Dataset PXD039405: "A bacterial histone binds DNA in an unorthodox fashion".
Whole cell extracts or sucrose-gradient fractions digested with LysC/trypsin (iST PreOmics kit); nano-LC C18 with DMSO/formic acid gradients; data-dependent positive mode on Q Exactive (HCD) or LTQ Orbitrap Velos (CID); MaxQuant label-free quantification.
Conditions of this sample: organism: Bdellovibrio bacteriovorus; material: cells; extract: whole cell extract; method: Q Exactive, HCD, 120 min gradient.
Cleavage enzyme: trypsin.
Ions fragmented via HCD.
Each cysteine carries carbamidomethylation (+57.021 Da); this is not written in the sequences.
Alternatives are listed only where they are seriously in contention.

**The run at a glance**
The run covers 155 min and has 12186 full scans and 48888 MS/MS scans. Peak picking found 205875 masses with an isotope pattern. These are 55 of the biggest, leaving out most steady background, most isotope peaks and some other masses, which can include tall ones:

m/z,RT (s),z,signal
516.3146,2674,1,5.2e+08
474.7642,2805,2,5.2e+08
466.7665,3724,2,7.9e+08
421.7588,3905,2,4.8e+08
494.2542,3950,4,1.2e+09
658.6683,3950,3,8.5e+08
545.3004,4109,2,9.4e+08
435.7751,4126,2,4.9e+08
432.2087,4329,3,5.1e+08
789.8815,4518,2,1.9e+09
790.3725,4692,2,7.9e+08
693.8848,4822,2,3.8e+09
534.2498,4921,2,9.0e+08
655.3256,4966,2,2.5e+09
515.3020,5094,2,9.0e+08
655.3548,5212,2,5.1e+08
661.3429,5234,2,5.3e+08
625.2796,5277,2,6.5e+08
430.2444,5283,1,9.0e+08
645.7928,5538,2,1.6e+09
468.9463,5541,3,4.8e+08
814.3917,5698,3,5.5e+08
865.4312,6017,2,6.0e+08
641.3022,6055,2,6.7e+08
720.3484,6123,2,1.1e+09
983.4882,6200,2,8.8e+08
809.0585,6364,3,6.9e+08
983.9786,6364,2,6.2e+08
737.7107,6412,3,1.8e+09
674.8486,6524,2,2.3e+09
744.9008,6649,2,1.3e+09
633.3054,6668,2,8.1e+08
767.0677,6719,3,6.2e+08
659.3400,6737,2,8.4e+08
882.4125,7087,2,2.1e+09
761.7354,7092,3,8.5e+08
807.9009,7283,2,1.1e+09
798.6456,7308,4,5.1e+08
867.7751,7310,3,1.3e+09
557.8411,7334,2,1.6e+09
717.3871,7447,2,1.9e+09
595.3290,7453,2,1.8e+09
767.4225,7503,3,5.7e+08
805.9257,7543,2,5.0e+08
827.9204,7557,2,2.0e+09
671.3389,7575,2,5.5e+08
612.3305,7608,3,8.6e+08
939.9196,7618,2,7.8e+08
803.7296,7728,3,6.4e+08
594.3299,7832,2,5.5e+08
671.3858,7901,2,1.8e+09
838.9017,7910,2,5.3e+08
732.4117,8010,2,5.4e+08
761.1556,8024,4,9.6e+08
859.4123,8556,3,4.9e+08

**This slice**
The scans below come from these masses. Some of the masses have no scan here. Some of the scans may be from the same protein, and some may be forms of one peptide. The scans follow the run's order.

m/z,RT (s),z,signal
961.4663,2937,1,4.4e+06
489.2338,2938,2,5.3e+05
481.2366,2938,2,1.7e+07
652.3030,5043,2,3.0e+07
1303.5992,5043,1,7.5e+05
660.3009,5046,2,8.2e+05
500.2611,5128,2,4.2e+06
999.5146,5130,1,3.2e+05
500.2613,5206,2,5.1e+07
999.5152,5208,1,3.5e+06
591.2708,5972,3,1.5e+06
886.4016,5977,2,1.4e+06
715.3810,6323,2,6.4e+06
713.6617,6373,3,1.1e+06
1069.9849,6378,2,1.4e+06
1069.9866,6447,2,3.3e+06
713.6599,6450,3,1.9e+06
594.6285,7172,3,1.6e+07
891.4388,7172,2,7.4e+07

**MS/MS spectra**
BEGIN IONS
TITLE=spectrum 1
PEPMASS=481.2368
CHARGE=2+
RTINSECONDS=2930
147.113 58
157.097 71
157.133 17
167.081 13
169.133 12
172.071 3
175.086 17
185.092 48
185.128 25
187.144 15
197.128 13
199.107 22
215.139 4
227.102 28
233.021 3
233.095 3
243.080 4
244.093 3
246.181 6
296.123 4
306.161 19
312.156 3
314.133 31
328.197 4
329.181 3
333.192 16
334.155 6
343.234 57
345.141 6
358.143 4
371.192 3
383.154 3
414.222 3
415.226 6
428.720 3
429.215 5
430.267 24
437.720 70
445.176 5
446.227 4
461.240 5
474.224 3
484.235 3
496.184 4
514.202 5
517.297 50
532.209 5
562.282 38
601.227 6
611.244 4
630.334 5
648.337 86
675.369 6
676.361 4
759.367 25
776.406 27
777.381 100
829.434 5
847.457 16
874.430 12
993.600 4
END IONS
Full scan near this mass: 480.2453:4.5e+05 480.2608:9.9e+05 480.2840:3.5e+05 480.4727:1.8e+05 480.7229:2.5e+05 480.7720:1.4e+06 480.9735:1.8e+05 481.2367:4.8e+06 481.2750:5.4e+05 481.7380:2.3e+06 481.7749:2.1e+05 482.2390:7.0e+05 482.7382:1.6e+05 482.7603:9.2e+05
Top hit: SPEMSSPVK
Match confidence: 99%
Source protein: PA14 domain-containing protein (Bd3184, Q6MIH4)
Fragment ions: y7 = 777.381 | y6 = 648.337 | a2 = 157.097 | y8++ = 437.720 | y1 = 147.113 | y3 = 343.234 | y5 = 517.297 | b2 = 185.092 | b3 = 314.133 | int. PE = 227.102 | y7-H2O = 759.367 | y4 = 430.267 | int. PE-CO = 199.107 | int. PV = 197.128 | b2-H2O = 167.081 | y8 = 874.430 | int. PV-CO = 169.133 | b6-H2O = 601.227 | y2 = 246.181 | y6-H2O = 630.334 | b5 = 532.209 | b5-H2O = 514.202 | b4 = 445.176 | b3-H2O = 296.123 | int. PEM = 358.143 | y8-H2O++ = 428.720 | int. SSPV = 371.192

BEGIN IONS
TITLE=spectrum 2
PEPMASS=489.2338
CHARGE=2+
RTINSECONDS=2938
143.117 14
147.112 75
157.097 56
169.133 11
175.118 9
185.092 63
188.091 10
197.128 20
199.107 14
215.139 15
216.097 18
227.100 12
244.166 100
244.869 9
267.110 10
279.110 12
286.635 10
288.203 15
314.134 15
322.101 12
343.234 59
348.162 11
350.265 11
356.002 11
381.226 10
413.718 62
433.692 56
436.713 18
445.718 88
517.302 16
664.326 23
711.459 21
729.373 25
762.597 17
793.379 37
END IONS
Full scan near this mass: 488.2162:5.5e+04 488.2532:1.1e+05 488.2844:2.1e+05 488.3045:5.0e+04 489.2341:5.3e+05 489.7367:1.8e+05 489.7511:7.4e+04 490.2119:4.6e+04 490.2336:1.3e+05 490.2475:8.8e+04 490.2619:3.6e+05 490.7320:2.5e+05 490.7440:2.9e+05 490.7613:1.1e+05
Relative to scan 1, this peptide measures about 15.99 Da heavier. The peaks in common include that scan's b2, b3, y1, y3 and y5. Shifted by that mass, divided by the ion's charge: scan 1's y6 to 664.326, y7 to 793.379, y8++ to 445.718.
Top hit: SPEM(ox)SSPVK
Match confidence: 99%
Source protein: PA14 domain-containing protein (Bd3184, Q6MIH4)
Fragment ions: y8++ = 445.718 | y1 = 147.112 | b2 = 185.092 | y8-CH4SO++ = 413.718 | y3 = 343.234 | a2 = 157.097 | y7 = 793.379 | y7-CH4SO = 729.373 | y6 = 664.326 | int. PV = 197.128 | y8-H2O++ = 436.713 | y5 = 517.302 | b3 = 314.134 | int. PE-CO = 199.107 | int. PE = 227.100 | int. PV-CO = 169.133

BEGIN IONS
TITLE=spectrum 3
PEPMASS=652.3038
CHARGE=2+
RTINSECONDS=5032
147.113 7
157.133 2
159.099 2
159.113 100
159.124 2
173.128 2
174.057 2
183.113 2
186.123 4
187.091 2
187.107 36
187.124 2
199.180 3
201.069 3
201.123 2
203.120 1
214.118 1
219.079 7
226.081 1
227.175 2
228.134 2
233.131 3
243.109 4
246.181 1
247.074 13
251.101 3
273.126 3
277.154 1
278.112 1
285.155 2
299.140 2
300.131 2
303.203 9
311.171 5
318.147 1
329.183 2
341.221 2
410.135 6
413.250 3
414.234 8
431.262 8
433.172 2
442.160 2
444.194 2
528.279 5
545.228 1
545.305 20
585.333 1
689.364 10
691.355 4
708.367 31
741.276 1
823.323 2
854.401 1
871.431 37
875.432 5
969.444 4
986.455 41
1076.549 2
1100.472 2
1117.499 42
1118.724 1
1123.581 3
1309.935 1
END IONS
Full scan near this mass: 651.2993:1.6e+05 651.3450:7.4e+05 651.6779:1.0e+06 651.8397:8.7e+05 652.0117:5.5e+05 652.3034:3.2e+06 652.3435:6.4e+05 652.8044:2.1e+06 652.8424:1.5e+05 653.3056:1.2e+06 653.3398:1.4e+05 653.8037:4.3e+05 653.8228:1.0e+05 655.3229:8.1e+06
Top hit: SVMDYYNQGVK
Match confidence: 99%
Source protein: PA14 domain-containing protein (Bd3184, Q6MIH4)
Fragment ions: a2 = 159.113 | y9 = 1117.499 | y8 = 986.455 | y7 = 871.431 | b2 = 187.107 | y6 = 708.367 | y5 = 545.305 | int. MD = 247.074 | y3 = 303.203 | y4 = 431.262 | y4-NH3 = 414.234 | y1 = 147.113 | int. MD-CO = 219.079 | int. MDY = 410.135 | y5-NH3 = 528.279 | int. NQ = 243.109 | y4-H2O = 413.250 | int. NQG = 300.131 | y9-NH3 = 1100.472 | int. QGV = 285.155 | int. DYY = 442.160 | b4 = 433.172 | y7-NH3 = 854.401 | y2 = 246.181 | b3 = 318.147 | int. YN = 278.112

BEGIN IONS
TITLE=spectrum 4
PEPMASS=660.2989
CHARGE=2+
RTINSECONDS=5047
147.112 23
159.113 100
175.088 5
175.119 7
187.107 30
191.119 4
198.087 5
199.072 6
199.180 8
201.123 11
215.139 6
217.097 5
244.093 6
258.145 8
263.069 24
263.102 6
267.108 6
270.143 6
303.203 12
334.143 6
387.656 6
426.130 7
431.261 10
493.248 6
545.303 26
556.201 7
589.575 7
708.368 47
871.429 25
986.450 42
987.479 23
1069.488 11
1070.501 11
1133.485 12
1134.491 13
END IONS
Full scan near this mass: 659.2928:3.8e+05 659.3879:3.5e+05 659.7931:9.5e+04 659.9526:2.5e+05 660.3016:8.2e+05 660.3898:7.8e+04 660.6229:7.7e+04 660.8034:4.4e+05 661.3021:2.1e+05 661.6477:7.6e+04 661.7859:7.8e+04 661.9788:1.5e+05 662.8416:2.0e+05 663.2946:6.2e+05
Compared with scan 3, the neutral mass is about 15.99 Da heavier. Shared peaks include that scan's b2, y1, y3, y4, y5, y6, y7 and y8. Moved by the same mass: scan 3's b3 to 334.143, y9 to 1133.485.
Top hit: SVM(ox)DYYNQGVK
Match confidence: 99%
Source protein: PA14 domain-containing protein (Bd3184, Q6MIH4)
Fragment ions: a2 = 159.113 | y6 = 708.368 | y8 = 986.450 | b2 = 187.107 | y5 = 545.303 | y7 = 871.429 | int. M(ox)D = 263.069 | y1 = 147.112 | y9 13C = 1134.491 | y9 = 1133.485 | y3 = 303.203 | y9-CH4SO = 1069.488 | y4 = 431.261 | int. DYYN = 556.201 | int. M(ox)DY = 426.130 | b3 = 334.143 | b3-CH4SO = 270.143

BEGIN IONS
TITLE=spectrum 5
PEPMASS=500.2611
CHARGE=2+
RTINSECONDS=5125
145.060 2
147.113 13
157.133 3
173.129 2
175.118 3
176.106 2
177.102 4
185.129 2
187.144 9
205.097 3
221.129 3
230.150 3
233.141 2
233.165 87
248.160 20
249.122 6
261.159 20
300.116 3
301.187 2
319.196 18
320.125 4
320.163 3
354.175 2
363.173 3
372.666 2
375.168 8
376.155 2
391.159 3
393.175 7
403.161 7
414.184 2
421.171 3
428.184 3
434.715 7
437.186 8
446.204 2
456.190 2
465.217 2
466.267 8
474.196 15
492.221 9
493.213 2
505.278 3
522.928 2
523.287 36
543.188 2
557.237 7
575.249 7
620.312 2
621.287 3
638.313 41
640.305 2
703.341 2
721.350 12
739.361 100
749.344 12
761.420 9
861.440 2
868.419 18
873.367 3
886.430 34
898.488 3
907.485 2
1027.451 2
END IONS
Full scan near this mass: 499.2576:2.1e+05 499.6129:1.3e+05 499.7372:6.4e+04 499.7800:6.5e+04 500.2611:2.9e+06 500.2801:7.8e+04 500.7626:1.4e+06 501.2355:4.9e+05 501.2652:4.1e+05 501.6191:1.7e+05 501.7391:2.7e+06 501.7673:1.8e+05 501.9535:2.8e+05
Top hit: IFTDGFATK
Match confidence: 99%
Source protein: PA14 domain-containing protein (Bd3184, Q6MIH4)
Fragment ions: y7 = 739.361 | a2 = 233.165 | y6 = 638.313 | y5 = 523.287 | y8 = 886.430 | y2 = 248.160 | b2 = 261.159 | y3 = 319.196 | y8-H2O = 868.419 | y1 = 147.113 | y7-H2O = 721.350 | y4 = 466.267 | y8-H2O++ = 434.715 | int. FT = 249.122 | int. GF-CO = 177.102 | int. DGF = 320.125 | int. FT-CO = 221.129 | y5-H2O = 505.278 | int. DGFA = 391.159 | int. FAT = 320.163 | int. GF = 205.097 | int. FTDG = 421.171 | y6-NH3 = 621.287 | y2-H2O = 230.150 | y3-H2O = 301.187

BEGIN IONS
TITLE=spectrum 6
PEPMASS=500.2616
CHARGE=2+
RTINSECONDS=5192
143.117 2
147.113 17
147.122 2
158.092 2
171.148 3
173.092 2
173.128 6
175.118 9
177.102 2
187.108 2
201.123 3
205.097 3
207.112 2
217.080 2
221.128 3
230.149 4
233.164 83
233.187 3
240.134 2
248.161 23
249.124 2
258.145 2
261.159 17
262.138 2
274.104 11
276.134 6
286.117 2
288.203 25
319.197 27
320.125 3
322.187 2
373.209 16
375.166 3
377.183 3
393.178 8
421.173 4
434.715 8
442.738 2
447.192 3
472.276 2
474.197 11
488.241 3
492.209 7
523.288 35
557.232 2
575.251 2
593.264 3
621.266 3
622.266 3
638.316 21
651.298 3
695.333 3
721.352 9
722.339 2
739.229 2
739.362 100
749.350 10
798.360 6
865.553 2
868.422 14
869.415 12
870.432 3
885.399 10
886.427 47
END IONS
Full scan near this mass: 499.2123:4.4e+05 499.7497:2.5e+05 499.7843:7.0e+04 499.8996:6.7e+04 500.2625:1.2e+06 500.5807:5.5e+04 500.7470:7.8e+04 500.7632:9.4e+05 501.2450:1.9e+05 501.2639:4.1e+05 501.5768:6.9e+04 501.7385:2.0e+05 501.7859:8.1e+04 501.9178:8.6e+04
Same precursor as scan 5. Shared peaks include scan 5's b2, y1, y2, y3, y5, y6, y7 and y8.
Top hit: IFTDGFATK
Match confidence: 99%
Source protein: PA14 domain-containing protein (Bd3184, Q6MIH4)
Fragment ions: y7 = 739.362 | a2 = 233.164 | y8 = 886.427 | y5 = 523.288 | y3 = 319.197 | y2 = 248.161 | y6 = 638.316 | b2 = 261.159 | y1 = 147.113 | y8-H2O = 868.422 | int. TDG = 274.104 | y7-H2O = 721.352 | y8-H2O++ = 434.715 | int. GFA = 276.134 | y2-H2O = 230.149 | int. FTDG = 421.173 | int. FT-CO = 221.128 | int. DGF = 320.125 | int. GF = 205.097 | int. GFAT = 377.183 | int. FT = 249.124 | y7-NH3 = 722.339 | int. TD = 217.080 | int. AT = 173.092 | int. GF-CO = 177.102
Looks chimeric with: LSFYDPEK (2+), giving b2 = 201.123 | y3 = 373.209 | y5 = 651.298 | y6 = 798.360 | y7 = 885.399

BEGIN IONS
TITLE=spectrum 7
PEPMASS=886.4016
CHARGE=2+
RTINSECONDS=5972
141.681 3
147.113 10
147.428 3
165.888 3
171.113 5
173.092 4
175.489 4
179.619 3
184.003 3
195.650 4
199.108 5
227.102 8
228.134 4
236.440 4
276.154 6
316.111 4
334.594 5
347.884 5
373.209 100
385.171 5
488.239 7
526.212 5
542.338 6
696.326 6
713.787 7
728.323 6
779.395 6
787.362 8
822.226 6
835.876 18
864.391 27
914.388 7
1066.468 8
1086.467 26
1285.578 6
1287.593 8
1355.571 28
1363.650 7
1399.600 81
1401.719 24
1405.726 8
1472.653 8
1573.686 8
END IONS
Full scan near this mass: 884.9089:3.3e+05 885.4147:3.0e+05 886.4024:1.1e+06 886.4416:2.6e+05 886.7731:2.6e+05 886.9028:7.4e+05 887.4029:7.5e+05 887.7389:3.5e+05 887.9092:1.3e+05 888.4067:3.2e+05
Top hit: TPTGESIGSVDFADPEK and a sodium ion in place of a proton (+21.982 Da), position not fixed by the fragments
Match confidence: 90%
Source protein: PA14 domain-containing protein (Bd3184, Q6MIH4)
Fragment ions: y3 = 373.209 | b14 = 1399.600 | y10 = 1086.467 | y16++ = 835.876 | y1 = 147.113 | y14 = 1472.653 | b11 = 1066.468 | y15 = 1573.686 | y15++ = 787.362 | int. PE = 227.102 | y4 = 488.239 | y2 = 276.154 | y14-NH3++ = 728.323 | int. PTGE = 385.171 | b2 = 199.108 | a2 = 171.113

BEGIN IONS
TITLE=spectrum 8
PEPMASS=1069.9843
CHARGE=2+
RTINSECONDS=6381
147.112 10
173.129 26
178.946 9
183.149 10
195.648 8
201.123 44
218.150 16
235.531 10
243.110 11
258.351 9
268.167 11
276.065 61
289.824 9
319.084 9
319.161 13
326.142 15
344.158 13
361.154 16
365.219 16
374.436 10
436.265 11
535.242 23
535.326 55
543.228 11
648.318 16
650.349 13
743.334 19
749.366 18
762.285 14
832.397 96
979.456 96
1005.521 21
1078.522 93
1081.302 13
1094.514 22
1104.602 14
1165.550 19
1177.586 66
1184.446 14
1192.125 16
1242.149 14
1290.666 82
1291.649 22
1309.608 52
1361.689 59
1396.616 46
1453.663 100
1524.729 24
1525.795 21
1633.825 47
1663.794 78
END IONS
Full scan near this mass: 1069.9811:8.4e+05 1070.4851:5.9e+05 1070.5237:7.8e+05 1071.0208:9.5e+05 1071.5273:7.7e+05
Top hit: TVCDPLGSGSANNSEN(deam)GLFAK
Match confidence: 99%
Source protein: PA14 domain-containing protein (Bd3184, Q6MIH4)
Fragment ions: y15 = 1453.663 | y17++ = 832.397 | y17 = 1663.794 | int. CD = 276.065 | y5 = 535.326 | y13 = 1309.608 | y14 = 1396.616 | b2 = 201.123 | a2 = 173.129 | y10 = 1094.514 | y11 = 1165.550 | b7 = 743.334 | y2 = 218.150 | b3 = 361.154 | y3 = 365.219 | y6 = 650.349 | int. PLG = 268.167 | y1 = 147.112

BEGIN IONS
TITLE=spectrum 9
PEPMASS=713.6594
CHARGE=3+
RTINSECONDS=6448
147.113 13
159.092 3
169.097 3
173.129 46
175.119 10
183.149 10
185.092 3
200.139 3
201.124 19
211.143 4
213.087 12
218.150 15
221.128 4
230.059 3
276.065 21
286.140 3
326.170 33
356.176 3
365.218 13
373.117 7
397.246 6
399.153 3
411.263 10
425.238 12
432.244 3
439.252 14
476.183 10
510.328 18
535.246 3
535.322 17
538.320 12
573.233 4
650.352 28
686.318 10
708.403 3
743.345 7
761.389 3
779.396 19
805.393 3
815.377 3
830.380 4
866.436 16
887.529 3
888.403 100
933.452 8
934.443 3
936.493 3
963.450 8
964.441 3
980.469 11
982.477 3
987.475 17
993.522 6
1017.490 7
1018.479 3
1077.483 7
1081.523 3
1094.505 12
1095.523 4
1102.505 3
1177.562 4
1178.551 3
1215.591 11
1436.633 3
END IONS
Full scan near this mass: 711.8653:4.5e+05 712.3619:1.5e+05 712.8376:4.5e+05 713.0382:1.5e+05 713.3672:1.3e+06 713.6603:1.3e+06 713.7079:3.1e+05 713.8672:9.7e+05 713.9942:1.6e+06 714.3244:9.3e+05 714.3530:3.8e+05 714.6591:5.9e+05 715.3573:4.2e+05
Same neutral mass as scan 8, at another charge. Shared peaks include that scan's b2, b7, y1, y2, y3, y5, y6 and y10.
Top hit: TVCDPLGSGSANNSEN(deam)GLFAK
Match confidence: 99%
Source protein: PA14 domain-containing protein (Bd3184, Q6MIH4)
Fragment ions: a2 = 173.129 | int. DPL = 326.170 | y6 = 650.352 | int. CD = 276.065 | y7 = 779.396 | b2 = 201.124 | y5 = 535.322 | y8 = 866.436 | y2 = 218.150 | y3 = 365.218 | y1 = 147.113 | y10 = 1094.505 | int. DP = 213.087 | y9 = 980.469 | b6 = 686.318 | b4 = 476.183 | int. PL-CO = 183.149 | y9-NH3 = 963.450 | int. CDP = 373.117 | y10-NH3 = 1077.483 | b7 = 743.345 | b5 = 573.233 | int. PL = 211.143 | b8 = 830.380 | y7-H2O = 761.389 | y15-NH3 = 1436.633 | int. N(deam)GL = 286.140 | y2-H2O = 200.139 | int. DP-CO = 185.092

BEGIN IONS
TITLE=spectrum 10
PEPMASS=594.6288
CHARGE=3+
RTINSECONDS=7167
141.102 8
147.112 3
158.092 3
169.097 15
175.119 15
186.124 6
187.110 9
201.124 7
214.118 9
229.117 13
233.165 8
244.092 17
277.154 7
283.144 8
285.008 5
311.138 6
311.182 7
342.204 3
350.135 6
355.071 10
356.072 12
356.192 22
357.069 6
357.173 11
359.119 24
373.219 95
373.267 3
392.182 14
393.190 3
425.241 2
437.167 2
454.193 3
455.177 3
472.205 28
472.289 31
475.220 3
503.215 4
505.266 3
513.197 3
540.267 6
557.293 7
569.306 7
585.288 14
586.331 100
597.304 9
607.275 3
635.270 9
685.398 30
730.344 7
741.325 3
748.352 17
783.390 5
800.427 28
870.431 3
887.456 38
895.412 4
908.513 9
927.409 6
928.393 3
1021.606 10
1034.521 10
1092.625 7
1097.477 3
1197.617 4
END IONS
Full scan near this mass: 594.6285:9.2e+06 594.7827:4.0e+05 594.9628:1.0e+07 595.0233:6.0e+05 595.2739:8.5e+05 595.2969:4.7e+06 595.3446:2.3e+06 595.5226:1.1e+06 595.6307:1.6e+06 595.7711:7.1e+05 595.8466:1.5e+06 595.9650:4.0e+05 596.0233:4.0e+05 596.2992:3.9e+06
Top hit: LDQDLYFSDVNVPTR
Match confidence: 99%
Source protein: PA14 domain-containing protein (Bd3184, Q6MIH4)
Fragment ions: y5 = 586.331 | y3 = 373.219 | y8 = 887.456 | y4 = 472.289 | y6 = 685.398 | b4 = 472.205 | y7 = 800.427 | int. DQD = 359.119 | y3-NH3 = 356.192 | int. DQ = 244.092 | b6 = 748.352 | y1 = 175.119 | int. DLY = 392.182 | b5 = 585.288 | b2 = 229.117 | b3 = 357.173 | y9 = 1034.521 | int. VN = 214.118 | y3++ = 187.110 | int. YF-CO = 283.144 | a2 = 201.124 | y5-NH3 = 569.306 | int. LY = 277.154 | a5 = 557.293 | b6-H2O = 730.344 | int. VN-CO = 186.124 | int. YF = 311.138 | int. FSD = 350.135 | y7-NH3 = 783.390 | b7 = 895.412 | b9 = 1097.477 | b4-H2O = 454.193 | y8-NH3 = 870.431 | y1-NH3 = 158.092 | b4-NH3 = 455.177 | int. YFSD = 513.197

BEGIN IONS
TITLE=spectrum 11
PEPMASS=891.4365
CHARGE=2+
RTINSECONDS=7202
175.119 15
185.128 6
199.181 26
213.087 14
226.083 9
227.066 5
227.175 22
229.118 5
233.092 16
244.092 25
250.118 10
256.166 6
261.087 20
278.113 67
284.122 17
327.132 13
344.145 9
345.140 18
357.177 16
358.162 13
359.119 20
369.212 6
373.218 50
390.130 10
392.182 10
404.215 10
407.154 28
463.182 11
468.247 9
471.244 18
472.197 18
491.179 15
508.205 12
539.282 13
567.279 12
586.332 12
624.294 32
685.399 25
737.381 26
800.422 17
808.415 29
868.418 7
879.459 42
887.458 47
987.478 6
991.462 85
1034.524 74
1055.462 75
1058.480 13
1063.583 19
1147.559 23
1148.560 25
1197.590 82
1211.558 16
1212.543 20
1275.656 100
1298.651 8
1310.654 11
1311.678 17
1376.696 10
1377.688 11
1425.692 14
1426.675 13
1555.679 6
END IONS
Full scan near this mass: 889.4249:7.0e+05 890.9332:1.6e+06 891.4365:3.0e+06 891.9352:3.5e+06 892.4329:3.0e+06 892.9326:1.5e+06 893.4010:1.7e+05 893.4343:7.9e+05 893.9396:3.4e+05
The same neutral mass as scan 10, in a different charge state. The peaks in common include that scan's b4, y1, y3, y5, y6, y7, y8 and y9.
Top hit: LDQDLYFSDVNVPTR
Match confidence: 99%
Source protein: PA14 domain-containing protein (Bd3184, Q6MIH4)
Fragment ions: y10 = 1197.590 | y9 = 1034.524 | y3 = 373.218 | y8 = 887.458 | y6 = 685.399 | int. DQD = 359.119 | b4 = 472.197 | y7 = 800.422 | b3 = 357.177 | y1 = 175.119 | y12 = 1425.692 | b5-H2O = 567.279 | y5 = 586.332 | int. DLY = 392.182 | b2 = 229.118

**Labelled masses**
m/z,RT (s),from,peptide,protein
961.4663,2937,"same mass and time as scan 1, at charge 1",SPEMSSPVK,PA14 domain-containing protein (Q6MIH4)
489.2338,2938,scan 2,SPEM(ox)SSPVK,PA14 domain-containing protein (Q6MIH4)
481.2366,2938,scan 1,SPEMSSPVK,PA14 domain-containing protein (Q6MIH4)
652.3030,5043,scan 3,SVMDYYNQGVK,PA14 domain-containing protein (Q6MIH4)
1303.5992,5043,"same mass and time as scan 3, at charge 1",SVMDYYNQGVK,PA14 domain-containing protein (Q6MIH4)
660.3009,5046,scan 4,SVM(ox)DYYNQGVK,PA14 domain-containing protein (Q6MIH4)
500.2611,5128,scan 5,IFTDGFATK,PA14 domain-containing protein (Q6MIH4)
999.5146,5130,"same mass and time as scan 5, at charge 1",IFTDGFATK,PA14 domain-containing protein (Q6MIH4)
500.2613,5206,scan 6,IFTDGFATK,PA14 domain-containing protein (Q6MIH4)
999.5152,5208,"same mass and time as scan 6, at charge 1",IFTDGFATK,PA14 domain-containing protein (Q6MIH4)
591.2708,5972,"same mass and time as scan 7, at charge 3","TPTGESIGSVDFADPEK and a sodium ion in place of a proton (+21.982 Da), position not fixed by the fragments",PA14 domain-containing protein (Q6MIH4)
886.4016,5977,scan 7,"TPTGESIGSVDFADPEK, carrying a sodium ion in place of a proton (+21.982 Da) at an undetermined site",PA14 domain-containing protein (Q6MIH4)
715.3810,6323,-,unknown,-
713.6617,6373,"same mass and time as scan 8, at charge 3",TVCDPLGSGSANNSEN(deam)GLFAK,PA14 domain-containing protein (Q6MIH4)
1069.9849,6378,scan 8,TVCDPLGSGSANNSEN(deam)GLFAK,PA14 domain-containing protein (Q6MIH4)
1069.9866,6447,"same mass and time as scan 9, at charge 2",TVCDPLGSGSANNSEN(deam)GLFAK,PA14 domain-containing protein (Q6MIH4)
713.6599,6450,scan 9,TVCDPLGSGSANNSEN(deam)GLFAK,PA14 domain-containing protein (Q6MIH4)
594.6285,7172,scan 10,LDQDLYFSDVNVPTR,PA14 domain-containing protein (Q6MIH4)
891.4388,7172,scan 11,LDQDLYFSDVNVPTR,PA14 domain-containing protein (Q6MIH4)

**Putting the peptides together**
- Scans 1, 2, 3, 4, 5, 6, 7, 8, 9, 10 and 11: 6 peptides of PA14 domain-containing protein (Bd3184, Q6MIH4). These scans cover residues 45-82 and 87-130 of its 392 residues.